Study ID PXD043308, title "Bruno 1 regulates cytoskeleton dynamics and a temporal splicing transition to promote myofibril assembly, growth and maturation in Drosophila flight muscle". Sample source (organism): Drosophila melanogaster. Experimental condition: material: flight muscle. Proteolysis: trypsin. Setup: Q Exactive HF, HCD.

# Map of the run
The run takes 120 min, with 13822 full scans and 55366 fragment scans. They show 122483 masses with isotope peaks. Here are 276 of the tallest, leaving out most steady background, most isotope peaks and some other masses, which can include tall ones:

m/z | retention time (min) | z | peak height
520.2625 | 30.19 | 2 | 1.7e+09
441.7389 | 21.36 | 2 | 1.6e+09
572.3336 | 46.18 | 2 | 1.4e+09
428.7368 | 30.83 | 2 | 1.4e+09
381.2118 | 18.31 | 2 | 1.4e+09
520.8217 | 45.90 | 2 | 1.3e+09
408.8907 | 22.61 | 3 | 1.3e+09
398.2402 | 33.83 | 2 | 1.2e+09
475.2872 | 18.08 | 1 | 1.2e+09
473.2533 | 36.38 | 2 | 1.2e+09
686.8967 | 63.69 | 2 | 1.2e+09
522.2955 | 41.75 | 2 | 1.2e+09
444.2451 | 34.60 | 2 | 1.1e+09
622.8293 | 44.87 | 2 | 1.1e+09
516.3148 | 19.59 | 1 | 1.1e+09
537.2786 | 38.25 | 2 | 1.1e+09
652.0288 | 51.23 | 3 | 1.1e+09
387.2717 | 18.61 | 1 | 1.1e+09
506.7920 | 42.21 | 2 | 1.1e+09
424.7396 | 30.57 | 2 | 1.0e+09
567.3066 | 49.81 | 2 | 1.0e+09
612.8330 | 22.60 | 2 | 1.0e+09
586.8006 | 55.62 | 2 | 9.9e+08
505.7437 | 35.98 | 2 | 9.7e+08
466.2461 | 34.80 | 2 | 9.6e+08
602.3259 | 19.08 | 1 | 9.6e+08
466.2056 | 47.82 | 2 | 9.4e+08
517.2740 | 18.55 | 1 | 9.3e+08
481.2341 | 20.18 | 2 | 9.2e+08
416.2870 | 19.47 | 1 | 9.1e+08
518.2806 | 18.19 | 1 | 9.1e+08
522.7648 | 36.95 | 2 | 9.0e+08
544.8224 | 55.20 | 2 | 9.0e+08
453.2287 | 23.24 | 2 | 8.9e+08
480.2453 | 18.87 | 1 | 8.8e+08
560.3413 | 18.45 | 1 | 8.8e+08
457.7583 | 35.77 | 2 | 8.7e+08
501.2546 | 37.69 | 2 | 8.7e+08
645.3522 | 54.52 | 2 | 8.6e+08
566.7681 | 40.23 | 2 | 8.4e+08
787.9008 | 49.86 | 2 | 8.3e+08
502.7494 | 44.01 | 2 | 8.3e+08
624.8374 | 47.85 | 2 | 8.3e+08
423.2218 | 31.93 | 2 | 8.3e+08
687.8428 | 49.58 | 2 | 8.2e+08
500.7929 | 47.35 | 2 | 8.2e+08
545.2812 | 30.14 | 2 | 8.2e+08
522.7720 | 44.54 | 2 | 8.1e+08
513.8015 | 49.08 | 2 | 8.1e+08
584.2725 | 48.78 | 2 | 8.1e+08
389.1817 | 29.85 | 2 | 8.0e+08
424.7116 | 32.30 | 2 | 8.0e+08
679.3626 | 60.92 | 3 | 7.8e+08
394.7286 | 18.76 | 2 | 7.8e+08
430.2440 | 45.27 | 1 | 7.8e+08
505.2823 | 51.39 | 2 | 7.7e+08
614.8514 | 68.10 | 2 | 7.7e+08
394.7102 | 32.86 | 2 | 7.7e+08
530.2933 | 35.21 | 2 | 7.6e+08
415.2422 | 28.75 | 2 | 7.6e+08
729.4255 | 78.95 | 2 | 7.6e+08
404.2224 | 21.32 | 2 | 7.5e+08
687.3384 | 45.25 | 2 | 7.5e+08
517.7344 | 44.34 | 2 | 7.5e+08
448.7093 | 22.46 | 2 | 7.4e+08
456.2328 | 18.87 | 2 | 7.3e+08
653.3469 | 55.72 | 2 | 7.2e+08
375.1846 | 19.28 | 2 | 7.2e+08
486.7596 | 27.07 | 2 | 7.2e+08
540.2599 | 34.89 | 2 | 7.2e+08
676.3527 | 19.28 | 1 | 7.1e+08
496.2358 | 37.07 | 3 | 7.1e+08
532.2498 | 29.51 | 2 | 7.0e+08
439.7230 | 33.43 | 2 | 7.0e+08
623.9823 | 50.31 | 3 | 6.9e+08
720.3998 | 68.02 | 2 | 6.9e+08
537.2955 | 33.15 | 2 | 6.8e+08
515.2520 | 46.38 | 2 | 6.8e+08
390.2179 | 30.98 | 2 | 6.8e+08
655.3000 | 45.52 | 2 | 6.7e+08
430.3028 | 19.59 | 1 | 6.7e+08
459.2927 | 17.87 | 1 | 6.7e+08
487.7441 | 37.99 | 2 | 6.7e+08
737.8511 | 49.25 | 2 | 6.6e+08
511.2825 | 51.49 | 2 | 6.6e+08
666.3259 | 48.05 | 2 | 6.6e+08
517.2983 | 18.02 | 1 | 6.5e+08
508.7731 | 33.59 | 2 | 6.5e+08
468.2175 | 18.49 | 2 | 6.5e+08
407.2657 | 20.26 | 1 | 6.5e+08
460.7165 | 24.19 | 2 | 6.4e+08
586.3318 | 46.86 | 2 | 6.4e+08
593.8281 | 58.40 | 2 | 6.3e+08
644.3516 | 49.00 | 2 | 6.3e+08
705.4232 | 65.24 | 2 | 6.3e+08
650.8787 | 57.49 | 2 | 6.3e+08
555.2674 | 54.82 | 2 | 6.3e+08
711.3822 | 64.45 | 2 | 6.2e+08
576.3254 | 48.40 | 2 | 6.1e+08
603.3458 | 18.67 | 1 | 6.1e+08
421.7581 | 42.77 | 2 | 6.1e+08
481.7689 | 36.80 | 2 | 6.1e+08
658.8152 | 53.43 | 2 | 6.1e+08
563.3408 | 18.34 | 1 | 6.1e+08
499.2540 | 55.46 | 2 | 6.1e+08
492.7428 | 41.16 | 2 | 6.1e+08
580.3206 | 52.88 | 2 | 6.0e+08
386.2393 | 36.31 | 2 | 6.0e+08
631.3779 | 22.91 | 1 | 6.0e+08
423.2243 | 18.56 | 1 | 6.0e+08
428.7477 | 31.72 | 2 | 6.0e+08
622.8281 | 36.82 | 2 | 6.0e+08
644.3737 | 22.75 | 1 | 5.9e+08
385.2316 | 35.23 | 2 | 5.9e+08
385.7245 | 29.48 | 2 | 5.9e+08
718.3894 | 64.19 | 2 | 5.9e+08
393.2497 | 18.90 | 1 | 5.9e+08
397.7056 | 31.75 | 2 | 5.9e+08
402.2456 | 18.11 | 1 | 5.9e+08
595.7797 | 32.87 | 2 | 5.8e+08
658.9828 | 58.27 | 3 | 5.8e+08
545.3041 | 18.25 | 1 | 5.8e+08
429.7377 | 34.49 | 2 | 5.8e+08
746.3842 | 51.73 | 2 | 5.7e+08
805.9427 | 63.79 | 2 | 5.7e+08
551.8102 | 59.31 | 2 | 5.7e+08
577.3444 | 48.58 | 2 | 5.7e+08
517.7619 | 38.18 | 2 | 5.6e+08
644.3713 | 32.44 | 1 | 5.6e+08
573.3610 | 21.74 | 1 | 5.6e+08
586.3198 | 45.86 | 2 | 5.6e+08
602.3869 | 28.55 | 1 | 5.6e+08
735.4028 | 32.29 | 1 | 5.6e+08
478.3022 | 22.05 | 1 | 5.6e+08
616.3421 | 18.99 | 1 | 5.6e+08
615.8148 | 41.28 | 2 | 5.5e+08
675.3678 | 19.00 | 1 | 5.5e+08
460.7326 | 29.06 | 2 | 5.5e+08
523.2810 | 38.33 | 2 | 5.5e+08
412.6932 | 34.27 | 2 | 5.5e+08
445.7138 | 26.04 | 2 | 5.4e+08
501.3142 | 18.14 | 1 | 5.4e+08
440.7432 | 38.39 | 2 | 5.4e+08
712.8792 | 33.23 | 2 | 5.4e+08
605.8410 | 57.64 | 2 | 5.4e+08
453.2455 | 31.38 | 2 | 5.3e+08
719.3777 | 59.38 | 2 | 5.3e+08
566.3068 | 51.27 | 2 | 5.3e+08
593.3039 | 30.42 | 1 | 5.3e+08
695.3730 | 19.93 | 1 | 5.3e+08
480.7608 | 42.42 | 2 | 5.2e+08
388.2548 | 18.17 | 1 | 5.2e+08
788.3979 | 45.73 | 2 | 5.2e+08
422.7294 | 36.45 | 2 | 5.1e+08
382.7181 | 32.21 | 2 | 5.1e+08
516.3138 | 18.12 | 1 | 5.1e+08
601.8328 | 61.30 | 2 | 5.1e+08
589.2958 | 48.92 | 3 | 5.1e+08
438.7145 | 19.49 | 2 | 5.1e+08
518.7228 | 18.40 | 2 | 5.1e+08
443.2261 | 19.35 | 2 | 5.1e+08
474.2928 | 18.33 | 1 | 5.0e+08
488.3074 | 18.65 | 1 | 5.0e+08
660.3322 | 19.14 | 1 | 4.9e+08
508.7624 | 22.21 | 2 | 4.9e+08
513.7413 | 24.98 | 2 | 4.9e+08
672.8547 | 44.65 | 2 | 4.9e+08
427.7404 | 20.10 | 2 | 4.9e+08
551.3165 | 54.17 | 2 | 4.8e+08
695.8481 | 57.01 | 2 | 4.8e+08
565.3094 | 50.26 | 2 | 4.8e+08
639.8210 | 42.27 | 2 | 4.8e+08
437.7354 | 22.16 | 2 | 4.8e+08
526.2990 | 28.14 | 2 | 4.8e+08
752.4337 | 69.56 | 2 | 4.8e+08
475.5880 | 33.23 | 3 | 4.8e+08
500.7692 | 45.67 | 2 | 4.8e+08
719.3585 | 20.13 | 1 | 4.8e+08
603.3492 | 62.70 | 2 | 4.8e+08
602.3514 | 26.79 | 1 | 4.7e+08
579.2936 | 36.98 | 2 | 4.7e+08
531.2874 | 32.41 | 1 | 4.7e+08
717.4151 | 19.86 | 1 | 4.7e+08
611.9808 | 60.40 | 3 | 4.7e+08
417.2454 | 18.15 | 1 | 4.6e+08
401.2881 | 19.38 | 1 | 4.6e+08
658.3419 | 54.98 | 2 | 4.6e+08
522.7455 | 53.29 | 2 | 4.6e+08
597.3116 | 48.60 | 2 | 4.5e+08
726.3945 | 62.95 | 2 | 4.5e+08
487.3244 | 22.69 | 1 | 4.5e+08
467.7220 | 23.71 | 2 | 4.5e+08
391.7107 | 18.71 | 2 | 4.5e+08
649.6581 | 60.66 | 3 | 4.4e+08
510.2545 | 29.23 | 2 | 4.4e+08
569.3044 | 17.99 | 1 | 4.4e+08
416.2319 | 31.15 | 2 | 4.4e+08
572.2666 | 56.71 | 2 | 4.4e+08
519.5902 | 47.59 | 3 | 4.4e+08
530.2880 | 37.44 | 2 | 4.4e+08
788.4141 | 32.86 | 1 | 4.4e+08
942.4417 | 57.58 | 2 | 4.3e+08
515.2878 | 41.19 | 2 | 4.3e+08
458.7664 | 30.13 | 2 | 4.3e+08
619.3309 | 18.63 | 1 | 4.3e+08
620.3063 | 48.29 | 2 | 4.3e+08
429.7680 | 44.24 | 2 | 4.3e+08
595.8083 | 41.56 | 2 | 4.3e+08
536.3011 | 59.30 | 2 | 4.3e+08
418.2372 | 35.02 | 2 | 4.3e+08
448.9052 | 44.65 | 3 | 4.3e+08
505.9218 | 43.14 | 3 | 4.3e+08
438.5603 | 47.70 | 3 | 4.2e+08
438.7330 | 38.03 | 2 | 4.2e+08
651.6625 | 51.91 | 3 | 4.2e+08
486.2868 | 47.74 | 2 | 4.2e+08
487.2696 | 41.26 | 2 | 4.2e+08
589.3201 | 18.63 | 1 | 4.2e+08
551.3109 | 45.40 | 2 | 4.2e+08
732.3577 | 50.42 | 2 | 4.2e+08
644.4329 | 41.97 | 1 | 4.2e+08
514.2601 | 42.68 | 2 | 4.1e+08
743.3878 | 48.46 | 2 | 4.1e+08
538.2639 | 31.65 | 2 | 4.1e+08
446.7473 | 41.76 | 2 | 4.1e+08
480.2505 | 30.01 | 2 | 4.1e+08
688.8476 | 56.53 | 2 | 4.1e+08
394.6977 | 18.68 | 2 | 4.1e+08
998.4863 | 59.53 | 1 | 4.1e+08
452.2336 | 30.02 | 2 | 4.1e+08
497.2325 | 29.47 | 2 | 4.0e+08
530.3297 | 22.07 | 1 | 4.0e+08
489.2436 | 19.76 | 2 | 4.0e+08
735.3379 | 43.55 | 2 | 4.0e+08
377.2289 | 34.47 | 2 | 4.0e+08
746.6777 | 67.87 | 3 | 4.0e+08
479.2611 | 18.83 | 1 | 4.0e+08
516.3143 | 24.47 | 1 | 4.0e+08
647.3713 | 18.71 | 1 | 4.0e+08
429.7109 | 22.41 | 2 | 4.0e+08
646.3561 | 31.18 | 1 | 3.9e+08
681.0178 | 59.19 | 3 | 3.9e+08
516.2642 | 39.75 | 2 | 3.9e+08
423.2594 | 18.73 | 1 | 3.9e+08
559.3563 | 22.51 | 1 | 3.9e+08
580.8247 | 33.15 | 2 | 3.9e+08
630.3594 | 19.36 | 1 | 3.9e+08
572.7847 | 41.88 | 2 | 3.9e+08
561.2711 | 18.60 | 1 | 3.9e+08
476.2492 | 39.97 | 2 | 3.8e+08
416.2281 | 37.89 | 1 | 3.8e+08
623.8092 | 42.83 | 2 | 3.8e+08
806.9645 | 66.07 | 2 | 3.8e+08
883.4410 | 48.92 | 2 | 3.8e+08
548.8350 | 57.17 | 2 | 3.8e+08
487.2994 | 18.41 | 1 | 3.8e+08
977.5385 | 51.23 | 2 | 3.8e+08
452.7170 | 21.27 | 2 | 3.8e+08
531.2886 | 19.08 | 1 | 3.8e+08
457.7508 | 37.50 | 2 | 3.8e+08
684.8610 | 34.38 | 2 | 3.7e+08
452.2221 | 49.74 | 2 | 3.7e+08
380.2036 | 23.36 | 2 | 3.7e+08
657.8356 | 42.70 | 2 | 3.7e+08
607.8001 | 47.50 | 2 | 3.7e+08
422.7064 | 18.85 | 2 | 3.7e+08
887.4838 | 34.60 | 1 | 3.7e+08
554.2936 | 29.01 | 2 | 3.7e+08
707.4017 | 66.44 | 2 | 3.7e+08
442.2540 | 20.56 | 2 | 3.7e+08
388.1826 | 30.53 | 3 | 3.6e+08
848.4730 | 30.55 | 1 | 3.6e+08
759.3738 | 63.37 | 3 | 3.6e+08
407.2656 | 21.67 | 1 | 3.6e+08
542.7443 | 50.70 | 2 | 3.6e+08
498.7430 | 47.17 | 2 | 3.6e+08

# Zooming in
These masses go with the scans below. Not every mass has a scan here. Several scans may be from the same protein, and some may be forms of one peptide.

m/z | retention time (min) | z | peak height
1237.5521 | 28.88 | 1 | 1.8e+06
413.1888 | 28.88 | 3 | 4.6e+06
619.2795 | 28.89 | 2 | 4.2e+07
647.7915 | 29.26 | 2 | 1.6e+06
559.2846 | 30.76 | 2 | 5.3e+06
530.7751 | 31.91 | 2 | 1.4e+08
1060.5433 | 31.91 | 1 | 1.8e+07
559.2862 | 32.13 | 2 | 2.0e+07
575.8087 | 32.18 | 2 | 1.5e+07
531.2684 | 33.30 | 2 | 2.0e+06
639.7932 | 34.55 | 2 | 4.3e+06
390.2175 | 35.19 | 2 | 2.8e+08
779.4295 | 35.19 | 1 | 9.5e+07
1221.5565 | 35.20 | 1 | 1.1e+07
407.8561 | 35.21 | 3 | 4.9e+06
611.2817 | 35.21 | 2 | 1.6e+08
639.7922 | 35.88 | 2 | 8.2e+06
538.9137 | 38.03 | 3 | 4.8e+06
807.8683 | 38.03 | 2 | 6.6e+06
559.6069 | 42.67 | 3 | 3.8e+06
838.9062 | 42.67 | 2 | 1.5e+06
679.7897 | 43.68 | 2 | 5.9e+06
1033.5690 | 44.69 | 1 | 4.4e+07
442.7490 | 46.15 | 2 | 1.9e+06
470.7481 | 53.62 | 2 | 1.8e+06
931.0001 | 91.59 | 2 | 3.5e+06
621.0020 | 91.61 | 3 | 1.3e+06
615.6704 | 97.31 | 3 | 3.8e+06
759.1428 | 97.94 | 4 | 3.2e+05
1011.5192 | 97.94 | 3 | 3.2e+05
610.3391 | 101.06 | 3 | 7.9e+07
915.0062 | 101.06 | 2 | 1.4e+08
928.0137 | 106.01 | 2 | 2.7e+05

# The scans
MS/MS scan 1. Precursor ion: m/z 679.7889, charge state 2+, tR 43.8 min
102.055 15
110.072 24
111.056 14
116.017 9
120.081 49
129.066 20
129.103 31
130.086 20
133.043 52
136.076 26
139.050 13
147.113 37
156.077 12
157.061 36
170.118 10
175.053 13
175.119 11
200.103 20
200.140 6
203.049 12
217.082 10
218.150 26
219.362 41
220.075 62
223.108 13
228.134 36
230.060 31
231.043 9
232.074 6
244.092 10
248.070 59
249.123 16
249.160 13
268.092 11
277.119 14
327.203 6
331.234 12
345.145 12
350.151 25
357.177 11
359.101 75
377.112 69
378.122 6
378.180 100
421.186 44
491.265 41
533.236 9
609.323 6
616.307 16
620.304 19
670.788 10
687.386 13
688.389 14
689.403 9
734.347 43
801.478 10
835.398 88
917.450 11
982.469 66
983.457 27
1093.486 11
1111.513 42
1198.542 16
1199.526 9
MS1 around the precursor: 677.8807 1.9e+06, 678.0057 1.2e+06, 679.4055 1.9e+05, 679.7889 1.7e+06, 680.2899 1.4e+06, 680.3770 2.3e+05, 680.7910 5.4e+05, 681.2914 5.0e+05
Labelled peaks:
147.113 y1 +K
218.150 y2 +A
378.180 y3 +C(cam)
491.265 y4 +I
620.304 y5 +E
734.347 y6 +N
835.398 y7 +T
982.469 y8 +F
1111.513 y9 +E
1198.542 y10 +S
248.070 b2 +C(cam)S
377.112 b3 +E
129.103 y1-H2O
130.086 y1-NH3
200.140 y2-H2O
230.060 b2-H2O
359.101 b3-H2O
133.043 a1
220.075 a2
670.788 precursor-H2O²⁺
217.082 internal SE
232.074 internal C(cam)A
244.092 internal NE
249.123 internal FT
277.119 internal EF
357.177 internal NEI
102.055 imm E
120.081 imm F
Peptide call: C(cam)SEFTNEIC(cam)AK
Match probability: 99%
Also possible: -
Source protein: Probable isocitrate dehydrogenase [NAD] subunit alpha, mitochondrial (Idh3a, Q9VWH4)

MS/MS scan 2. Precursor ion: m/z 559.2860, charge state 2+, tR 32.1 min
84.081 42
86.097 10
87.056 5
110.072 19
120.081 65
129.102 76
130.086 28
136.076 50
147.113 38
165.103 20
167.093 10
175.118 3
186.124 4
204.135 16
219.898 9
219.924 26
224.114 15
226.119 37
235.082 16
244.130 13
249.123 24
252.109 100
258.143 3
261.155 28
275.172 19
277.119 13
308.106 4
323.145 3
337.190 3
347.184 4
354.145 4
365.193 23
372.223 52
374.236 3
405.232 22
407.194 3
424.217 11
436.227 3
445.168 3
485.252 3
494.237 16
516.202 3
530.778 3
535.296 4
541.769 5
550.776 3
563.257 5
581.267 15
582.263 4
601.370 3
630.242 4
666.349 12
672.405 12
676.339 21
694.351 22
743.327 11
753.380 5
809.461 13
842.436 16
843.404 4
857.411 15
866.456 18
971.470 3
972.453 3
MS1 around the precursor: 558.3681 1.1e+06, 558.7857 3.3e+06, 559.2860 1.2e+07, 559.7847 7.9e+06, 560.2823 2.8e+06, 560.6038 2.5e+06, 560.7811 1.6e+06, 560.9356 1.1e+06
Labelled peaks:
147.113 y1 +K
261.155 y2 +N
424.217 y3 +Y
753.380 y6 +ESL
866.456 y7 +I
530.778 y8²⁺ +H(cam)
252.109 b2 +GH(cam)
365.193 b3 +I
494.237 b4 +E
581.267 b5 +S
694.351 b6 +L
857.411 b7 +Y
971.470 b8 +N
129.102 y1-H2O
130.086 y1-NH3
244.130 y2-NH3
407.194 y3-NH3
347.184 b3-H2O
563.257 b5-H2O
676.339 b6-H2O
224.114 a2
550.776 precursor-NH3²⁺
84.081 imm K-NH3
86.097 imm L/I
87.056 imm N
110.072 imm H
136.076 imm Y
Peptide call: GH(cam)IESLYNK
Match probability: 65%
Also possible: (cam)-GHIESLYNK (prob. 10%); something unlisted (prob. 25%)
The peaks do not settle the modification site.
Source protein: RH21839p (CG41623-RA, D2NUK7), if the peptide is right

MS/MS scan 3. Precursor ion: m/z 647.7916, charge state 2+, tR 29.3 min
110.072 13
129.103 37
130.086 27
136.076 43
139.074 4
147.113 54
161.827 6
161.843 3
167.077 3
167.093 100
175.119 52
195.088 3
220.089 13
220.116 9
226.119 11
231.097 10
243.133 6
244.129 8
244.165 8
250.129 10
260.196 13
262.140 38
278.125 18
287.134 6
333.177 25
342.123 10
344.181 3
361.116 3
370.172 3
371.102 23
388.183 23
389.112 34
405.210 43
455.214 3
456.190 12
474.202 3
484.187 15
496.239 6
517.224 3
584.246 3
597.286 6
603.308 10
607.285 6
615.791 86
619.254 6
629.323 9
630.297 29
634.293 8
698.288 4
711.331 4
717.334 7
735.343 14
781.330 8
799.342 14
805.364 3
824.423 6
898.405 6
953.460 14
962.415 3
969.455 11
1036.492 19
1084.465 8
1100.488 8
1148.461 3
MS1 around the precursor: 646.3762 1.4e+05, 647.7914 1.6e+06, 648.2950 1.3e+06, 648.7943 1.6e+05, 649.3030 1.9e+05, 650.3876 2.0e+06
Labelled peaks:
147.113 y1 +K
262.140 y2 +D
333.177 y3 +A
496.239 y4 +Y
597.286 y5 +T
711.331 y6 +N
824.423 y7 +L
953.460 y8 +E
1100.488 y9 +M(ox)
342.123 b2 +H(cam)M(ox)
584.246 b4 +EL
698.288 b5 +N
799.342 b6 +T
962.415 b7 +Y
517.224 b8²⁺ +A
1148.461 b9 +D
129.103 y1-H2O
130.086 y1-NH3
244.129 y2-H2O
1036.492 y9-CH4SO
278.125 b2-CH4SO
634.293 b5-CH4SO
735.343 b6-CH4SO
781.330 b6-H2O
898.405 b7-CH4SO
1084.465 b9-CH4SO
167.093 a1
615.791 precursor-CH4SO²⁺
110.072 imm H
136.076 imm Y
Peptide call: H(cam)M(ox)ELNTYADK
Match probability: 45%
Also possible: (cam)-HM(ox)ELNTYADK (prob. 45%)
The peaks do not settle the modification site.
Source protein: Probable isocitrate dehydrogenase [NAD] subunit alpha, mitochondrial (Idh3a, Q9VWH4)

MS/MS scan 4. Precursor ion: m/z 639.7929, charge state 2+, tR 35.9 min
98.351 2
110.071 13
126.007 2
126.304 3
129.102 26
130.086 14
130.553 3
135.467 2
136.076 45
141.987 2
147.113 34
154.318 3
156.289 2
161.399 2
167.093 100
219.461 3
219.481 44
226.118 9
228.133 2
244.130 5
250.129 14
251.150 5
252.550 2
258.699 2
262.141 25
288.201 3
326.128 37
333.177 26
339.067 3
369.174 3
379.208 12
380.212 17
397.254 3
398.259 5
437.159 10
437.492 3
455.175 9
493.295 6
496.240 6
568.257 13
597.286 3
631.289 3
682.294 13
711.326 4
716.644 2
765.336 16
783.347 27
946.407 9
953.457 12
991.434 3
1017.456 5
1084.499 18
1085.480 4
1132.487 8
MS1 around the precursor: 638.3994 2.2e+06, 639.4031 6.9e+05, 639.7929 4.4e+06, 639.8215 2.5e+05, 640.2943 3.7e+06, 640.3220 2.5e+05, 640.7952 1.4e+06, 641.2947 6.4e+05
Labelled peaks:
147.113 y1 +K
262.141 y2 +D
333.177 y3 +A
496.240 y4 +Y
597.286 y5 +T
711.326 y6 +N
953.457 y8 +EL
1084.499 y9 +M
326.128 b2 +H(cam)M
455.175 b3 +E
568.257 b4 +L
682.294 b5 +N
783.347 b6 +T
946.407 b7 +Y
1017.456 b8 +A
1132.487 b9 +D
129.102 y1-H2O
130.086 y1-NH3
244.130 y2-H2O
437.159 b3-H2O
765.336 b6-H2O
167.093 a1
631.289 precursor-NH3²⁺
228.133 internal LN
110.071 imm H
136.076 imm Y
Peptide call: H(cam)MELNTYADK
Match probability: 85%
Also possible: (cam)-HMELNTYADK (prob. 5%)
The peaks do not settle the modification site.
Source protein: Probable isocitrate dehydrogenase [NAD] subunit alpha, mitochondrial (Idh3a, Q9VWH4)

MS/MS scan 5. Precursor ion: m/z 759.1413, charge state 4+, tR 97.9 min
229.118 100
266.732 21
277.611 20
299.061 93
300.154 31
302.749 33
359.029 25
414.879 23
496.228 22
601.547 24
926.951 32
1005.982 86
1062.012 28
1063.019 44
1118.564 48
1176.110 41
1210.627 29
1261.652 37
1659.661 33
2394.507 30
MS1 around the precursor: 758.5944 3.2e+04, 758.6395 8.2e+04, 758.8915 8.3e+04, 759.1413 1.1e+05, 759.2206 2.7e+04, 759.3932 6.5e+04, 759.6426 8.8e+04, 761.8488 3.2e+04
Labelled peaks:
1062.012 y18²⁺
1118.564 y19²⁺ +L
1210.627 y21²⁺ +AL
229.118 b2 +DL
300.154 b3 +A
Peptide call: DLANPTALLLSAVMMLRHMELNTYADK with an M+2 precursor
Match probability: 45%
Also possible: DLAN(deam)PTALLLSAVMMLRHMELNTYADK with an M+1 precursor (prob. 10%); something unlisted (prob. 45%)
Deamidation and a 13C precursor both add about 1 Da.
Source protein: Probable isocitrate dehydrogenase [NAD] subunit alpha, mitochondrial (Idh3a, Q9VWH4), if the peptide is right

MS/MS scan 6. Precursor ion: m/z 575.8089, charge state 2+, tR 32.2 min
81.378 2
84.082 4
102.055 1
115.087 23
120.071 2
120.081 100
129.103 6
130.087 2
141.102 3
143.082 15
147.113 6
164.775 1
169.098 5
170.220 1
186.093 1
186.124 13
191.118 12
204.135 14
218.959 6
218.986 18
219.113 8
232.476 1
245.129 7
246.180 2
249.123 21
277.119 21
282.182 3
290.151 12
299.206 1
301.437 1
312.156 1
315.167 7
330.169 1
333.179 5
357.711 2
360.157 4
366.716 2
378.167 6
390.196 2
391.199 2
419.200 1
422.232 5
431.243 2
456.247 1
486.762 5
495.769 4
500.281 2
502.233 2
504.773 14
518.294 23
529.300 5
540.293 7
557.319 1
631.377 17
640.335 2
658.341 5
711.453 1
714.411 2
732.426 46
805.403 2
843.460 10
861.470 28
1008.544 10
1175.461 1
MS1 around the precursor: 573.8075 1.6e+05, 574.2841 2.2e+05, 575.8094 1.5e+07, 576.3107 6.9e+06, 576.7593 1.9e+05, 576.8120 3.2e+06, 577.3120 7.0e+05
Labelled peaks:
147.113 y1 +K
204.135 y2 +G
333.179 y3 +E
518.294 y4 +K(cam)
631.377 y5 +I
732.426 y6 +T
366.716 y6²⁺
861.470 y7 +E
431.243 y7²⁺
1008.544 y8 +F
504.773 y8²⁺
540.293 y9²⁺ +A
143.082 b2 +AA
290.151 b3 +F
419.200 b4 +E
129.103 y1-H2O
130.087 y1-NH3
186.124 y2-H2O
315.167 y3-H2O
500.281 y4-H2O
714.411 y6-H2O
357.711 y6-H2O²⁺
843.460 y7-H2O
422.232 y7-H2O²⁺
495.769 y8-H2O²⁺
502.233 b5-H2O
115.087 a2
391.199 a4
191.118 internal AF-CO
219.113 internal AF
249.123 internal FE-CO
277.119 internal FE
299.206 internal IK(cam)
360.157 internal FET-H2O
378.167 internal FET
529.300 internal ETIK(cam)
84.082 imm K-NH3
102.055 imm E
120.081 imm F
Peptide call: AAFETIK(cam)EGK
Match probability: 75%
Also possible: something unlisted (prob. 25%)
Source protein: Probable isocitrate dehydrogenase [NAD] subunit alpha, mitochondrial (Idh3a, Q9VWH4), if the peptide is right

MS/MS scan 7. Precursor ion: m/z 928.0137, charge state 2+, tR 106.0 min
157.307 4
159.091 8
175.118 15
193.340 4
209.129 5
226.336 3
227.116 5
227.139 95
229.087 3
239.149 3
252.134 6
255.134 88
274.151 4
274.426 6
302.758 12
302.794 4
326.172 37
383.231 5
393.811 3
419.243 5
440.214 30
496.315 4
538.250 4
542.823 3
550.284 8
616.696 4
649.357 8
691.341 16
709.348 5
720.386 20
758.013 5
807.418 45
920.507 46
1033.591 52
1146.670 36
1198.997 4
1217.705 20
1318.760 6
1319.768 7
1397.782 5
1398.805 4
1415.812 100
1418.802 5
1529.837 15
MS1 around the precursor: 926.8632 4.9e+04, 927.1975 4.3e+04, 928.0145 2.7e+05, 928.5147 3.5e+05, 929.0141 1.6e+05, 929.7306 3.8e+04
Labelled peaks:
175.118 y1 +R
419.243 y3 +ML
550.284 y4 +M
649.357 y5 +V
720.386 y6 +A
807.418 y7 +S
920.507 y8 +L
1033.591 y9 +L
1146.670 y10 +L
1217.705 y11 +A
1318.760 y12 +T
1415.812 y13 +P
1529.837 y14 +N
255.134 b2 +(+26)-DL
326.172 b3 +A
440.214 b4 +N
709.348 b7 +PTA
1397.782 y13-H2O
691.341 b7-H2O
227.139 a2
383.231 internal PTAL
496.315 internal PTALL
1319.768 y12+i
Peptide call: (+26)-DLANPTALLLSAVMMLR
Match probability: 85%
Also possible: something unlisted (prob. 15%)
Source protein: Probable isocitrate dehydrogenase [NAD] subunit alpha, mitochondrial (Idh3a, Q9VWH4)

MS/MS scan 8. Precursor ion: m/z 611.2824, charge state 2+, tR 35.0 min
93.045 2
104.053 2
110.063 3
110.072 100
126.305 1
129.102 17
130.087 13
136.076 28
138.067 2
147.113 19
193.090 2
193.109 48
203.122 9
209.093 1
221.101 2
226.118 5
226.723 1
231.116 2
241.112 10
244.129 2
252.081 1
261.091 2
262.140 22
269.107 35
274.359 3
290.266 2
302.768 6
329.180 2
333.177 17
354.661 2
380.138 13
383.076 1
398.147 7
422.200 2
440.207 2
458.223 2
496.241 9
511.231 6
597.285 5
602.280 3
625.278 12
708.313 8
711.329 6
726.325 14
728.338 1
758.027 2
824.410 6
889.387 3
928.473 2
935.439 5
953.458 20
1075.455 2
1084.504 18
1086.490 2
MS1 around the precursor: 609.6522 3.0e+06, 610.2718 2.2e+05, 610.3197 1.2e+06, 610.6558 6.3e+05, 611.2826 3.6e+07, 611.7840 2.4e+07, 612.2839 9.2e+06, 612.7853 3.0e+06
Against scan 4, the neutral mass is about 57.02 Da lighter. The peaks in common include scan 4's y1, y2, y3, y4, y5, y6, y8 and y9. Moved by the same mass: scan 4's b2 to 269.107, b3 to 398.147, b4 to 511.231, b5 to 625.278, b6 to 726.325.
Labelled peaks:
147.113 y1 +K
262.140 y2 +D
333.177 y3 +A
496.241 y4 +Y
597.285 y5 +T
711.329 y6 +N
824.410 y7 +L
953.458 y8 +E
1084.504 y9 +M
269.107 b2 +HM
398.147 b3 +E
511.231 b4 +L
625.278 b5 +N
726.325 b6 +T
889.387 b7 +Y
1075.455 b9 +AD
129.102 y1-H2O
130.087 y1-NH3
244.129 y2-H2O
935.439 y8-H2O
380.138 b3-H2O
708.313 b6-H2O
354.661 b6-H2O²⁺
241.112 a2
602.280 precursor-H2O²⁺
261.091 internal ME
329.180 internal LNT
458.223 internal ELNT
104.053 imm M
110.072 imm H
136.076 imm Y
Peptide call: HMELNTYADK
Match probability: 99%
Also possible: -
Source protein: Probable isocitrate dehydrogenase [NAD] subunit alpha, mitochondrial (Idh3a, Q9VWH4)

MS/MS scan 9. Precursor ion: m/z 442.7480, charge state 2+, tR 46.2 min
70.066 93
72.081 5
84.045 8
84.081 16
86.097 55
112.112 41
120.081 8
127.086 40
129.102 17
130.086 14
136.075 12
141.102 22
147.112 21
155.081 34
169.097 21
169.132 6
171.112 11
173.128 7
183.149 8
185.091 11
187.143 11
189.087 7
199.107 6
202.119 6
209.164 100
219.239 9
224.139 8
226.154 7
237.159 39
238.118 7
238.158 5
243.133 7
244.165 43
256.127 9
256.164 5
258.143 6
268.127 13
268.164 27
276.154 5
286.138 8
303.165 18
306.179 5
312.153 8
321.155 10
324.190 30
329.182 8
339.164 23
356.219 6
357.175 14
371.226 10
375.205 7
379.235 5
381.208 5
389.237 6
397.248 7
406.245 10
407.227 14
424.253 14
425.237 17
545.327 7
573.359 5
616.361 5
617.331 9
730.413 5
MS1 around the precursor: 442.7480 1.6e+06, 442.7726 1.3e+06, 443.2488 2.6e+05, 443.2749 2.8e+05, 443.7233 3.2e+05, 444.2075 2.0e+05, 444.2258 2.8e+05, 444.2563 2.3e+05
Labelled peaks:
147.112 y1 +K
244.165 y2 +P
375.205 y3 +M
617.331 y5 +EL
730.413 y6 +I
155.081 b2 +GP
268.164 b3 +I
129.102 y1-H2O
130.086 y1-NH3
226.154 y2-H2O
127.086 a2
356.219 internal IEL
70.066 imm P
84.045 imm E-H2O
84.081 imm K-NH3
86.097 imm L/I
Peptide call: GPIELMPK
Match probability: 99%
Also possible: -
Source protein: GPI mannosyltransferase 3 (PIG-B, Q9VZM5)

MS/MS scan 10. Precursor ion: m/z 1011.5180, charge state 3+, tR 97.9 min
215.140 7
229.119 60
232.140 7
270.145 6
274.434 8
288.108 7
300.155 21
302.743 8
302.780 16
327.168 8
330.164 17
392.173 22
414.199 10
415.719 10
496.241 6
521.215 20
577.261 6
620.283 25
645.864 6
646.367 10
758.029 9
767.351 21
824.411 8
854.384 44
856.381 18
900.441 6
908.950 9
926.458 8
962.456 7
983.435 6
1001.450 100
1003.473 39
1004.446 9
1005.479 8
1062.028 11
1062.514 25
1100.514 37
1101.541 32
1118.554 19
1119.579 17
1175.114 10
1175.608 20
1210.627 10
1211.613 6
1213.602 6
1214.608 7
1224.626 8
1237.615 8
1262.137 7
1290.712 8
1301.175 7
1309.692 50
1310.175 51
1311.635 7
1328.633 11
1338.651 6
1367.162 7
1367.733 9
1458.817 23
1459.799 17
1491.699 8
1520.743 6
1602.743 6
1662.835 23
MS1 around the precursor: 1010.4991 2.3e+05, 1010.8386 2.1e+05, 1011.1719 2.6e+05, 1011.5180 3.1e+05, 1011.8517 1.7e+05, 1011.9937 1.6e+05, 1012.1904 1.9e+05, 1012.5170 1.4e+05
Labelled peaks:
496.241 y4
824.411 y7 +LNT
926.458 y15²⁺
1005.479 y17²⁺ +SA
1062.028 y18²⁺ +L
1118.554 y19²⁺ +L
1175.114 y20²⁺ +L
1210.627 y21²⁺ +A
1309.692 y23²⁺ +PT
229.119 b2 +DL
300.155 b3 +A
414.199 b4 +N
1301.175 y23-NH3²⁺
270.145 internal PTA
1175.608 y20²⁺+i
Peptide call: DLANPTALLLSAVMMLRHMELNTYADK with an M+1 precursor
Match probability: 90%
Also possible: -
Source protein: Probable isocitrate dehydrogenase [NAD] subunit alpha, mitochondrial (Idh3a, Q9VWH4)

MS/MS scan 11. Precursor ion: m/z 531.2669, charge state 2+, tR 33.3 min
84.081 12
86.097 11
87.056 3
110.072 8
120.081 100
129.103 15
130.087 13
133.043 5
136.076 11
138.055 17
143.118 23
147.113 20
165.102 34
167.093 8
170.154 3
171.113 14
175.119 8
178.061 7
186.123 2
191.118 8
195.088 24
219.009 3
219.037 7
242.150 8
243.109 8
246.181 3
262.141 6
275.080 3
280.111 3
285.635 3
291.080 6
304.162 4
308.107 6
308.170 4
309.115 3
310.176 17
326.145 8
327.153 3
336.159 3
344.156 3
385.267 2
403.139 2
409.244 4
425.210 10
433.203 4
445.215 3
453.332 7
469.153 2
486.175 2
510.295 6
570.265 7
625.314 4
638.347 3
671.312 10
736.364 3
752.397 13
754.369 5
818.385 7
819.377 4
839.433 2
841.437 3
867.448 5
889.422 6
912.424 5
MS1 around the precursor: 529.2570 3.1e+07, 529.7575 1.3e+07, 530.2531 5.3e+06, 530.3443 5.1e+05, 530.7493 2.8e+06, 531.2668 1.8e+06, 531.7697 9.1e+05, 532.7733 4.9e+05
Labelled peaks:
147.113 y1 +K
262.141 y2 +N(deam)
425.210 y3 +Y
625.314 y5 +SL
754.369 y6 +E
867.448 y7 +I
195.088 b2 +GH
308.170 b3 +I
129.103 y1-H2O
130.087 y1-NH3
304.162 y5-H2O²⁺
736.364 y6-H2O
167.093 a2
84.081 imm K-NH3
86.097 imm L/I
110.072 imm H
136.076 imm Y
Peptide call: GHIESLYN(deam)K
Match probability: 99%
Also possible: -
Source protein: RH21839p (CG41623-RA, D2NUK7)

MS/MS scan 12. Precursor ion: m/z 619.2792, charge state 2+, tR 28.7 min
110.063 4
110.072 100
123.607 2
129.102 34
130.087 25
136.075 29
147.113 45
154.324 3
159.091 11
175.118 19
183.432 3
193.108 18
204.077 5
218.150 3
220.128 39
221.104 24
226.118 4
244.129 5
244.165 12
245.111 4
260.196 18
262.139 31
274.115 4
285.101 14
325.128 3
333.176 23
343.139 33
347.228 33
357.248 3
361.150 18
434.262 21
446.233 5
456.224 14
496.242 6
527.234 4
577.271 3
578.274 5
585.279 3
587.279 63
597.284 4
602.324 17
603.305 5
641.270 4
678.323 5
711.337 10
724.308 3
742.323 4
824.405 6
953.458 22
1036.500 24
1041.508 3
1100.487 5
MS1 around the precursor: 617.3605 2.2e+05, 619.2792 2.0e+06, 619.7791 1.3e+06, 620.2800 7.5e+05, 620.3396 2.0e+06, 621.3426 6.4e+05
Compared with scan 8, this peptide measures about 15.99 Da heavier. Recurring here: scan 8's y1, y2, y3, y4, y5, y6, y7 and y8. Moved by the same mass: scan 8's b2 to 285.101, b4 to 527.234, b5 to 641.270, b6 to 742.323, y9 to 1100.487.
Labelled peaks:
147.113 y1 +K
262.139 y2 +D
333.176 y3 +A
496.242 y4 +Y
597.284 y5 +T
711.337 y6 +N
824.405 y7 +L
953.458 y8 +E
1100.487 y9 +M(ox)
285.101 b2 +HM(ox)
527.234 b4 +EL
641.270 b5 +N
742.323 b6 +T
129.102 y1-H2O
130.087 y1-NH3
244.129 y2-H2O
245.111 y2-NH3
1036.500 y9-CH4SO
221.104 b2-CH4SO
577.271 b5-CH4SO
678.323 b6-CH4SO
724.308 b6-H2O
587.279 precursor-CH4SO²⁺
110.072 imm H
136.075 imm Y
Peptide call: HM(ox)ELNTYADK
Match probability: 99%
Also possible: -
Source protein: Probable isocitrate dehydrogenase [NAD] subunit alpha, mitochondrial (Idh3a, Q9VWH4)

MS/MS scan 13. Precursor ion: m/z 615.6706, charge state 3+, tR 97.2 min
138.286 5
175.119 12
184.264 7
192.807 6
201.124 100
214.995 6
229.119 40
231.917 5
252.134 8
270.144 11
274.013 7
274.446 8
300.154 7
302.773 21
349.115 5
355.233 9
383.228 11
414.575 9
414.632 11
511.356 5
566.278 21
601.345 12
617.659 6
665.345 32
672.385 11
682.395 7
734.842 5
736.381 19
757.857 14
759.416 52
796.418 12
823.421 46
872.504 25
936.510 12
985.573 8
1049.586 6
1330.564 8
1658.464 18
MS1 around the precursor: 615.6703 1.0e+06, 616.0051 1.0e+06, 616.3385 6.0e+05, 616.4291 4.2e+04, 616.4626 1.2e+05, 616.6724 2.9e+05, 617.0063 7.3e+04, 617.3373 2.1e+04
Labelled peaks:
175.119 y1 +R
566.278 y4 +M(ox)ML
665.345 y5 +V
736.381 y6 +A
823.421 y7 +S
936.510 y8 +L
1049.586 y9 +L
229.119 b2 +DL
300.154 b3 +A
796.418 b8
601.345 y5-CH4SO
672.385 y6-CH4SO
759.416 y7-CH4SO
872.504 y8-CH4SO
201.124 a2
252.134 internal PTA-H2O
270.144 internal PTA
383.228 internal PTAL
Peptide call: DLANPTALLLSAVM(ox)MLR
Match probability: 50%
Also possible: DLANPTALLLSAVMM(ox)LR (prob. 50%)
The peaks do not settle the modification site.
Source protein: Probable isocitrate dehydrogenase [NAD] subunit alpha, mitochondrial (Idh3a, Q9VWH4)

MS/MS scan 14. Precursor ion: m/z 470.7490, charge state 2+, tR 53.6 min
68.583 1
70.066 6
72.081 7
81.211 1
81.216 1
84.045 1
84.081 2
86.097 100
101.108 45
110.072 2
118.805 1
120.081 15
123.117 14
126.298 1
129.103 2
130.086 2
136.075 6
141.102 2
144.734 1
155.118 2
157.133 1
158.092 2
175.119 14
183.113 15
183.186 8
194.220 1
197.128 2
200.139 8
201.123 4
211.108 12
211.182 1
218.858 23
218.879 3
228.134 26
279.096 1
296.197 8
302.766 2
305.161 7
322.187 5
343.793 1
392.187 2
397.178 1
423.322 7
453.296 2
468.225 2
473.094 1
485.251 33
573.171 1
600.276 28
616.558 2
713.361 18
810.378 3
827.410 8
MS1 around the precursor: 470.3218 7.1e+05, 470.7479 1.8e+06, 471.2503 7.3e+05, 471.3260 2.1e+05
Labelled peaks:
175.119 y1 +R
322.187 y2 +F
485.251 y3 +Y
600.276 y4 +D
713.361 y5 +I
827.410 y6 +N
228.134 b2 +LN
158.092 y1-NH3
305.161 y2-NH3
468.225 y3-NH3
810.378 y6-NH3
211.108 b2-NH3
200.139 a2
279.096 internal DY
86.097 imm L/I
120.081 imm F
136.075 imm Y
Peptide call: LNIDYFR
Match probability: 99%
Also possible: -
Source protein: RE01453p (Dmel\CG15211, Q9VZ71)

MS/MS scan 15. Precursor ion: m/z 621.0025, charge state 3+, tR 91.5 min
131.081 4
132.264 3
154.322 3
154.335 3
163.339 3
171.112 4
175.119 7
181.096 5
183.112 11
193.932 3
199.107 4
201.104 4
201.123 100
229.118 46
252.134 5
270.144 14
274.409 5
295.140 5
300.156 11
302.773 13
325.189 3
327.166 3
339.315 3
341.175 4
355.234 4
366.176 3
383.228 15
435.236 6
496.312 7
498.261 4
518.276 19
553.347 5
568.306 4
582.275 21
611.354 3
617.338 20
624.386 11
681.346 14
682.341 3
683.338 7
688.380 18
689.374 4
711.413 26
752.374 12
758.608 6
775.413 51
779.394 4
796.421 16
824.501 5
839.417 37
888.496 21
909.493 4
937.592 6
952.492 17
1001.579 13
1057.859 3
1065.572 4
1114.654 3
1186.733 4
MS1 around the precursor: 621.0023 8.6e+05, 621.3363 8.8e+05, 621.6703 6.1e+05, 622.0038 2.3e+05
Labelled peaks:
175.119 y1 +R
435.236 y3 +M(ox)L
582.275 y4 +M(ox)
681.346 y5 +V
341.175 y5²⁺
752.374 y6 +A
839.417 y7 +S
952.492 y8 +L
1065.572 y9 +L
229.118 b2 +DL
300.156 b3 +A
683.338 b7
796.421 b8 +L
909.493 b9 +L
518.276 y4-CH4SO
688.380 y6-CH4SO
775.413 y7-CH4SO
888.496 y8-CH4SO
1001.579 y9-CH4SO
779.394 b8-NH3
201.123 a2
171.112 internal AV
181.096 internal PT-H2O
199.107 internal PT
252.134 internal PTA-H2O
270.144 internal PTA
383.228 internal PTAL
496.312 internal PTALL
Peptide call: DLANPTALLLSAVM(ox)M(ox)LR
Match probability: 99%
Also possible: -
Source protein: Probable isocitrate dehydrogenase [NAD] subunit alpha, mitochondrial (Idh3a, Q9VWH4)

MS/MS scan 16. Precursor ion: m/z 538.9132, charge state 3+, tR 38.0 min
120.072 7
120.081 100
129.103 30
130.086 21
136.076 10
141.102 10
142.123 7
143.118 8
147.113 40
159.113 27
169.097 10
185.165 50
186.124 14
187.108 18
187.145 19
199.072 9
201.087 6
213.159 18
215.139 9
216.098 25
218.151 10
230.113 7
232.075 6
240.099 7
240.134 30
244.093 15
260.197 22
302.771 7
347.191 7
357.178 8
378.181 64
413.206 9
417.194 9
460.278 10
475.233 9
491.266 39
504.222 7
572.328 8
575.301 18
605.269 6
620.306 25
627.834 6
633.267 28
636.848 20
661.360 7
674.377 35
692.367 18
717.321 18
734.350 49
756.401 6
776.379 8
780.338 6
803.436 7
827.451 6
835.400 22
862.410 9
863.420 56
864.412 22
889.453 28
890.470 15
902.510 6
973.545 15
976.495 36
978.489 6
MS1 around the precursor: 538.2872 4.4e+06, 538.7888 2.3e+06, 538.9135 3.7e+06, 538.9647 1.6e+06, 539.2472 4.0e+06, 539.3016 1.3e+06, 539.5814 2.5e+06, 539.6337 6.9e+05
Against scan 1, this peptide measures about 256.15 Da heavier. Recurring here: scan 1's y1, y2, y3, y4, y5, y6 and y7. Shifted by that mass: scan 1's b2 to 504.222 (b4 here), b3 to 633.267 (b5 here).
Labelled peaks:
147.113 y1 +K
218.151 y2 +A
378.181 y3 +C(cam)
491.266 y4 +I
620.306 y5 +E
734.350 y6 +N
835.400 y7 +T
417.194 b3 +AK(cam)C(cam)
504.222 b4 +S
633.267 b5 +E
780.338 b6 +F
129.103 y1-H2O
130.086 y1-NH3
717.321 y6-NH3
240.134 b2-NH3
120.081 b2-H2O²⁺
605.269 a5
357.178 internal NEI
Peptide call: AK(cam)C(cam)SEFTNEIC(cam)AK
Match probability: 55%
Also possible: (cam)-AKC(cam)SEFTNEIC(cam)AK (prob. 20%); something unlisted (prob. 25%)
The peaks do not settle the modification site.
Source protein: Probable isocitrate dehydrogenase [NAD] subunit alpha, mitochondrial (Idh3a, Q9VWH4), if the peptide is right

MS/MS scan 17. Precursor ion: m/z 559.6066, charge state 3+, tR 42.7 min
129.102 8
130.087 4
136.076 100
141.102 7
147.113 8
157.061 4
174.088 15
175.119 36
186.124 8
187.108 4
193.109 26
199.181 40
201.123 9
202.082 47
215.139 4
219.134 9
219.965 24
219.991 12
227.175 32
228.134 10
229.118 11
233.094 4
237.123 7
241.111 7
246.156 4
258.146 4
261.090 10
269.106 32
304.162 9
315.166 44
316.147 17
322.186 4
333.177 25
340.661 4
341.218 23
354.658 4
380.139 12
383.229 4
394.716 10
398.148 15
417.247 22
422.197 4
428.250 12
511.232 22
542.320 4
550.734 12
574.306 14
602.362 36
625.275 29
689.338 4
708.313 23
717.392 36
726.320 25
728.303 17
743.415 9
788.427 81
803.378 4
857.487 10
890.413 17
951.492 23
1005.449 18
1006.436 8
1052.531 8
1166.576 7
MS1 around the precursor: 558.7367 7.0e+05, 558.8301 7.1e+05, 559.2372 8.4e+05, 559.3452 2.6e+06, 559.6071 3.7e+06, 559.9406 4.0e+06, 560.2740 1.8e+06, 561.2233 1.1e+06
Compared with scan 8, the neutral mass is about 455.25 Da heavier. The peaks in common include that scan's b2, b3, b4, b5 and b6. Shifted by that mass: scan 8's y1 to 602.362 (y4 here), y2 to 717.392 (y5 here), y3 to 788.427 (y6 here), y4 to 951.492 (y7 here), y5 to 1052.531 (y8 here).
Labelled peaks:
175.119 y1 +R
304.162 y2 +E
417.247 y3 +I
602.362 y4 +K(cam)
717.392 y5 +D
788.427 y6 +A
394.716 y6²⁺
951.492 y7 +Y
1052.531 y8 +T
1166.576 y9 +N
269.106 b2 +HM
398.148 b3 +E
511.232 b4 +L
625.275 b5 +N
726.320 b6 +T
380.139 b3-H2O
708.313 b6-H2O
354.658 b6-H2O²⁺
241.111 a2
228.134 internal LN
233.094 internal ME-CO
261.090 internal ME
428.250 internal K(cam)IE
136.076 imm Y
Peptide call: HMELNTYADK(cam)IER
Match probability: 90%
Also possible: -
Source protein: Probable isocitrate dehydrogenase [NAD] subunit alpha, mitochondrial (Idh3a, Q9VWH4)

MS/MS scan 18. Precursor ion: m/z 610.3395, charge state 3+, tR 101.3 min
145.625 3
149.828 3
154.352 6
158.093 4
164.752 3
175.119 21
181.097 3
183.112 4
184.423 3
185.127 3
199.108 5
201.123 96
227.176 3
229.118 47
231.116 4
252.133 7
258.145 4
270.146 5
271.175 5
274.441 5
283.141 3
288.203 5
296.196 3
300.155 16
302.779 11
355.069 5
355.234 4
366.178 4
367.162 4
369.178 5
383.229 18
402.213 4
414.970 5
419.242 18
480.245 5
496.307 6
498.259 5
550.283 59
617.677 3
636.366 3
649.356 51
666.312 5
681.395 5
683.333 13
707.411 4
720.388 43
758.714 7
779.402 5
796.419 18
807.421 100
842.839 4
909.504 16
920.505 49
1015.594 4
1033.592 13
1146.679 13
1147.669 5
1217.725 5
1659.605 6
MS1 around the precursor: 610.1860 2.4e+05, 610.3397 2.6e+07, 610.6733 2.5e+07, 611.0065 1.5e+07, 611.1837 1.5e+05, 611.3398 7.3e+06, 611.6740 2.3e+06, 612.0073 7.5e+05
Against scan 7, the neutral mass is about 26.02 Da lighter. Recurring here: that scan's y3, y4, y5, y6, y7, y8, y9 and y10. Moved by the same mass: that scan's b2 to 229.118, b3 to 300.155, b7 to 683.333.
Labelled peaks:
175.119 y1 +R
288.203 y2 +L
419.242 y3 +M
550.283 y4 +M
649.356 y5 +V
720.388 y6 +A
807.421 y7 +S
920.505 y8 +L
1033.592 y9 +L
1146.679 y10 +L
229.118 b2 +DL
300.155 b3 +A
683.333 b7
796.419 b8 +L
909.504 b9 +L
158.093 y1-NH3
271.175 y2-NH3
402.213 y3-NH3
666.312 b7-NH3
201.123 a2
181.097 internal PT-H2O
185.127 internal LA
199.108 internal PT
227.176 internal LL
231.116 internal VM
252.133 internal PTA-H2O
258.145 internal SAV
270.146 internal PTA
283.141 internal ANP
383.229 internal PTAL
Peptide call: DLANPTALLLSAVMMLR
Match probability: 99%
Also possible: -
Source protein: Probable isocitrate dehydrogenase [NAD] subunit alpha, mitochondrial (Idh3a, Q9VWH4)

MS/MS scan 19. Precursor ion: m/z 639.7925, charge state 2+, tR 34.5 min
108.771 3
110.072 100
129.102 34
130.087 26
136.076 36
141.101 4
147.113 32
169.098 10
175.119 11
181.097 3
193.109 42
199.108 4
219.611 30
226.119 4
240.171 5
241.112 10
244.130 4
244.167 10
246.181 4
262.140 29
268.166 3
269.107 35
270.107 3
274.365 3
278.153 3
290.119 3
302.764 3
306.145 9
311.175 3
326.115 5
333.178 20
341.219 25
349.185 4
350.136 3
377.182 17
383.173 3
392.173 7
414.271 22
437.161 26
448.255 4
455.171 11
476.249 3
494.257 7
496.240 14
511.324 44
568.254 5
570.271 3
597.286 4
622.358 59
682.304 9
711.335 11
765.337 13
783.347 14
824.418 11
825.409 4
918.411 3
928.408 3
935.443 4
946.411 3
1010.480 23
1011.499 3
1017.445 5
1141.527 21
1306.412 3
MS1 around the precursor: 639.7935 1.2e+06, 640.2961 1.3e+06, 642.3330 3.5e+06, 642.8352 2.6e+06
The same precursor as scan 4. A modification may sit on another residue here, which would move the fragments between the two sites. Recurring here: that scan's b7, b8, y1, y2, y3, y4, y5 and y6.
Labelled peaks:
147.113 y1 +K
262.140 y2 +D
333.178 y3 +A
496.240 y4 +Y
597.286 y5 +T
711.335 y6 +N
824.418 y7 +L
1010.480 y8 +E(cam)
1141.527 y9 +M
269.107 b2 +HM
455.171 b3 +E(cam)
568.254 b4 +L
682.304 b5 +N
783.347 b6 +T
392.173 b6²⁺
946.411 b7 +Y
1017.445 b8 +A
129.102 y1-H2O
130.087 y1-NH3
244.130 y2-H2O
437.161 b3-H2O
765.337 b6-H2O
383.173 b6-H2O²⁺
928.408 b7-H2O
241.112 a2
918.411 a7
350.136 internal YAD
110.072 imm H
136.076 imm Y
Peptide call: HME(cam)LNTYADK
Match probability: 90%
Also possible: -
Source protein: Probable isocitrate dehydrogenase [NAD] subunit alpha, mitochondrial (Idh3a, Q9VWH4)

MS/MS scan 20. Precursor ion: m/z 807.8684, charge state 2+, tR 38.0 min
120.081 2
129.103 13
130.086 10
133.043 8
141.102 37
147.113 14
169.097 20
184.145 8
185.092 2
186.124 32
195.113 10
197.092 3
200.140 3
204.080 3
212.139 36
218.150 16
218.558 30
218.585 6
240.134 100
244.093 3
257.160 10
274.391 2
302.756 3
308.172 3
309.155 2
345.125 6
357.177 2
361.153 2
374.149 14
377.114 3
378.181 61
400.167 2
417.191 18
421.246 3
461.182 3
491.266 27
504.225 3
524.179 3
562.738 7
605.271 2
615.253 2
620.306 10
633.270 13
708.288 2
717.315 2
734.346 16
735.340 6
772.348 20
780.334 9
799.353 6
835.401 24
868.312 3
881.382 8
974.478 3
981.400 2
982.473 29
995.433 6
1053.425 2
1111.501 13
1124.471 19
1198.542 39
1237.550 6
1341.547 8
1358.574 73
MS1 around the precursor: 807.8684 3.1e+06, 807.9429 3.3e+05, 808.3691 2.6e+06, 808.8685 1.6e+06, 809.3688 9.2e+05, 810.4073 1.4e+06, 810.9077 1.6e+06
Compared with scan 1, the neutral mass is about 256.16 Da heavier. The peaks in common include that scan's y3, y4, y5, y6, y7, y8, y9 and y10. Moved by the same mass: that scan's b2 to 504.225 (b4 here), b3 to 633.270 (b5 here).
Labelled peaks:
147.113 y1 +K
218.150 y2 +A
378.181 y3 +C(cam)
491.266 y4 +I
620.306 y5 +E
734.346 y6 +N
835.401 y7 +T
982.473 y8 +F
1111.501 y9 +E
1198.542 y10 +S
1358.574 y11 +C(cam)
772.348 y12²⁺ +K(cam)
257.160 b2 +AK(cam)
417.191 b3 +C(cam)
504.225 b4 +S
633.270 b5 +E
780.334 b6 +F
881.382 b7 +T
995.433 b8 +N
1124.471 b9 +E
562.738 b9²⁺
1237.550 b10 +I
129.103 y1-H2O
130.086 y1-NH3
200.140 y2-H2O
361.153 y3-NH3
717.315 y6-NH3
1341.547 y11-NH3
240.134 b2-NH3
400.167 b3-NH3
615.253 b5-H2O
605.271 a5
799.353 precursor-NH3²⁺
244.093 internal NE
357.177 internal NEI
377.114 internal C(cam)SE
524.179 internal C(cam)SEF
120.081 imm F
133.043 imm C(cam)
Peptide call: AK(cam)C(cam)SEFTNEIC(cam)AK
Match probability: 75%
Also possible: something unlisted (prob. 25%)
Source protein: Probable isocitrate dehydrogenase [NAD] subunit alpha, mitochondrial (Idh3a, Q9VWH4), if the peptide is right

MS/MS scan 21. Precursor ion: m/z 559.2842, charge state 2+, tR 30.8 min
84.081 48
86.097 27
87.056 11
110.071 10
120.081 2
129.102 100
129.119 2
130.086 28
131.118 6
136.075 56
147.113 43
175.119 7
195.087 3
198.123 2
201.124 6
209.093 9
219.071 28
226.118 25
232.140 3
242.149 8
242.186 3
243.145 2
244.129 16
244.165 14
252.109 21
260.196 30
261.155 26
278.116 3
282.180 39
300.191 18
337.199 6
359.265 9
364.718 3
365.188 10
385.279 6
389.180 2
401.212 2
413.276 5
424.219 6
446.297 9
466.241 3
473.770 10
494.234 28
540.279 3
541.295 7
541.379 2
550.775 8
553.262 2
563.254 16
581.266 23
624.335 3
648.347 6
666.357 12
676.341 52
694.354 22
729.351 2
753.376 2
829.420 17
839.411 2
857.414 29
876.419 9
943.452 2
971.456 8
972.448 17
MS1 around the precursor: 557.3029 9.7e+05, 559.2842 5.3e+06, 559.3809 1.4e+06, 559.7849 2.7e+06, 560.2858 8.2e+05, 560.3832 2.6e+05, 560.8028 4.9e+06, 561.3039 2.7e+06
Labelled peaks:
147.113 y1 +K
261.155 y2 +N
424.219 y3 +Y
624.335 y5 +SL
753.376 y6 +E
252.109 b2 +(cam)-GH
494.234 b4 +IE
581.266 b5 +S
694.354 b6 +L
857.414 b7 +Y
971.456 b8 +N
129.102 y1-H2O
130.086 y1-NH3
243.145 y2-H2O
244.129 y2-NH3
563.254 b5-H2O
676.341 b6-H2O
87.056 a1
337.199 a3
466.241 a4
666.357 a6
829.420 a7
550.775 precursor-NH3²⁺
201.124 internal SL
84.081 imm K-NH3
86.097 imm L/I
110.071 imm H
136.075 imm Y
Peptide call: (cam)-GHIESLYNK
Match probability: 70%
Also possible: GH(cam)IESLYNK (prob. 5%); something unlisted (prob. 25%)
The peaks do not settle the modification site.
Source protein: RH21839p (CG41623-RA, D2NUK7), if the peptide is right

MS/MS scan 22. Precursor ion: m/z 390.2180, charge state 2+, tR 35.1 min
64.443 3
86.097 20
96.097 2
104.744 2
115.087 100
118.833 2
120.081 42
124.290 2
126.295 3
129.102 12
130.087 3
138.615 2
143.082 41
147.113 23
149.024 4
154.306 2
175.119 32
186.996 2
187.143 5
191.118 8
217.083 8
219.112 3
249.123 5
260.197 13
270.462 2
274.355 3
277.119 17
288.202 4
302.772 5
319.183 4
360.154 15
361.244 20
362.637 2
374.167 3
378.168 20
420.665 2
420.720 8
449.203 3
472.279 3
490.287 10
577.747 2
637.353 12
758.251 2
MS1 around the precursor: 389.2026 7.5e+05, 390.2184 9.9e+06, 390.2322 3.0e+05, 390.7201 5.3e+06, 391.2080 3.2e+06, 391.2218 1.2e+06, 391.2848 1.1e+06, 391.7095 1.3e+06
Labelled peaks:
147.113 y1 +K
260.197 y2 +I
361.244 y3 +T
490.287 y4 +E
637.353 y5 +F
319.183 y5²⁺
143.082 b2 +AA
129.102 y1-H2O
130.087 y1-NH3
472.279 y4-H2O
115.087 a2
191.118 internal AF-CO
219.112 internal AF
249.123 internal FE-CO
277.119 internal FE
360.154 internal FET-H2O
378.168 internal FET
449.203 internal AFET
86.097 imm L/I
120.081 imm F
Peptide call: AAFETIK
Match probability: 99%
Also possible: -
Source protein: Probable isocitrate dehydrogenase [NAD] subunit alpha, mitochondrial (Idh3a, Q9VWH4)

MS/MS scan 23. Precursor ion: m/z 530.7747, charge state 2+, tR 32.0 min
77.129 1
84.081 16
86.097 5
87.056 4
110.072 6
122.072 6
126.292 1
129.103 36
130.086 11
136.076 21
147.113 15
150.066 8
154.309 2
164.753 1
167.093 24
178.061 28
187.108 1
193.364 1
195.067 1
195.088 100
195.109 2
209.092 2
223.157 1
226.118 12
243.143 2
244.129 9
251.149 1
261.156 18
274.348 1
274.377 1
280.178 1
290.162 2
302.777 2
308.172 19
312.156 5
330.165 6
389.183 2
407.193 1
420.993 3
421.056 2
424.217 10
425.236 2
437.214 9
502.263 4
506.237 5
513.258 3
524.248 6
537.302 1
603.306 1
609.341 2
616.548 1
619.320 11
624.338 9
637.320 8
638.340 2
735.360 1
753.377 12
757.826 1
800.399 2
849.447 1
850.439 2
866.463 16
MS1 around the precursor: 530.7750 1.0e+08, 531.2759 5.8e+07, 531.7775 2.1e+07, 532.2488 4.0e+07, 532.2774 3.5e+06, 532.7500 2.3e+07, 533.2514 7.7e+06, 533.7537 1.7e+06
Against scan 11, the neutral mass is about 0.98 Da lighter. The peaks in common include that scan's b2, b3 and y1. Moved by the same mass: scan 11's y2 to 261.156, y3 to 424.217, y5 to 624.338, y6 to 753.377, y7 to 866.463.
Labelled peaks:
147.113 y1 +K
261.156 y2 +N
424.217 y3 +Y
537.302 y4 +L
624.338 y5 +S
753.377 y6 +E
866.463 y7 +I
502.263 y8²⁺ +H
195.088 b2 +GH
308.172 b3 +I
437.214 b4 +E
524.248 b5 +S
800.399 b7 +LY
129.103 y1-H2O
130.086 y1-NH3
243.143 y2-H2O
244.129 y2-NH3
407.193 y3-NH3
735.360 y6-H2O
290.162 b3-H2O
506.237 b5-H2O
619.320 b6-H2O
167.093 a2
280.178 a3
223.157 internal HI-CO
251.149 internal HI
312.156 internal IES-H2O
330.165 internal IES
84.081 imm K-NH3
86.097 imm L/I
87.056 imm N
110.072 imm H
136.076 imm Y
Peptide call: GHIESLYNK
Match probability: 99%
Also possible: -
Source protein: RH21839p (CG41623-RA, D2NUK7)

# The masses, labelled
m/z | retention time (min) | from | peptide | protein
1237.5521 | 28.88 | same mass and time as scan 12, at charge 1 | HM(ox)ELNTYADK | Idh3a
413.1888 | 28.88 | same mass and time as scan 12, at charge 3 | HM(ox)ELNTYADK | Idh3a
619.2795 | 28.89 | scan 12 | HM(ox)ELNTYADK | Idh3a
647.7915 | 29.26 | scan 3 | H(cam)M(ox)ELNTYADK (site uncertain) | Idh3a
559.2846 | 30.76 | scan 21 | (cam)-GHIESLYNK (uncertain) | RH21839p (D2NUK7), if the peptide is right
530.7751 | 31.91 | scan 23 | GHIESLYNK | RH21839p (D2NUK7)
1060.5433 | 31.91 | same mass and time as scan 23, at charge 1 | GHIESLYNK | RH21839p (D2NUK7)
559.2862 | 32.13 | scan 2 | GH(cam)IESLYNK (uncertain) | RH21839p (D2NUK7), if the peptide is right
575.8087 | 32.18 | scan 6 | AAFETIK(cam)EGK (uncertain) | Idh3a, if the peptide is right
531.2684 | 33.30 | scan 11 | GHIESLYN(deam)K | RH21839p (D2NUK7)
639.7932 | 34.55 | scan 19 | HME(cam)LNTYADK | Idh3a
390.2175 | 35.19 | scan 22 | AAFETIK | Idh3a
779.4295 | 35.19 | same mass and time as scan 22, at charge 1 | AAFETIK | Idh3a
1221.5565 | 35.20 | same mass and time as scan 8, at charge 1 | HMELNTYADK | Idh3a
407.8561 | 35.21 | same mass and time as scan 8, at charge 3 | HMELNTYADK | Idh3a
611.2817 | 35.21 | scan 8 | HMELNTYADK | Idh3a
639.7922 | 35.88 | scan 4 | H(cam)MELNTYADK (site uncertain) | Idh3a
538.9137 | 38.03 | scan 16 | AK(cam)C(cam)SEFTNEIC(cam)AK (uncertain) | Idh3a, if the peptide is right
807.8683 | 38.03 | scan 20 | AK(cam)C(cam)SEFTNEIC(cam)AK (uncertain) | Idh3a, if the peptide is right
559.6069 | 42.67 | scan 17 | HMELNTYADK(cam)IER | Idh3a
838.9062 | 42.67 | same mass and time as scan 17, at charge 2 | HMELNTYADK(cam)IER | Idh3a
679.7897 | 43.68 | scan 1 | C(cam)SEFTNEIC(cam)AK | Idh3a
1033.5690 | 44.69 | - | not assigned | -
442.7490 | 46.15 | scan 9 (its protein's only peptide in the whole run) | GPIELMPK | PIG-B (rests on one peptide)
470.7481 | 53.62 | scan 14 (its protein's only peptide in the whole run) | LNIDYFR | RE01453p (Q9VZ71) (rests on one peptide)
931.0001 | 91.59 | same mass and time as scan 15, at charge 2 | DLANPTALLLSAVM(ox)M(ox)LR | Idh3a
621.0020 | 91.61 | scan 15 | DLANPTALLLSAVM(ox)M(ox)LR | Idh3a
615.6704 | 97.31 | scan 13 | DLANPTALLLSAVM(ox)MLR (site uncertain) | Idh3a
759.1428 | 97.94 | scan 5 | DLANPTALLLSAVMMLRHMELNTYADK with an M+2 precursor (only a guess) | Idh3a, if the peptide is right
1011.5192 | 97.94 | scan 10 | DLANPTALLLSAVMMLRHMELNTYADK with an M+1 precursor | Idh3a
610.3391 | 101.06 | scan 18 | DLANPTALLLSAVMMLR | Idh3a
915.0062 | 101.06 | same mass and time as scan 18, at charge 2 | DLANPTALLLSAVMMLR | Idh3a
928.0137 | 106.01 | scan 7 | (+26)-DLANPTALLLSAVMMLR | Idh3a

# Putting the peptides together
- Scans 1, 3, 4, 7, 8, 10, 12, 13, 15, 17, 18, 19 and 22: 6 peptides of Probable isocitrate dehydrogenase [NAD] subunit alpha, mitochondrial (Idh3a, Q9VWH4). These scans cover residues 315-351 and 366-376 of its 377 residues. Scans 5, 6, 16 and 20 may belong here too.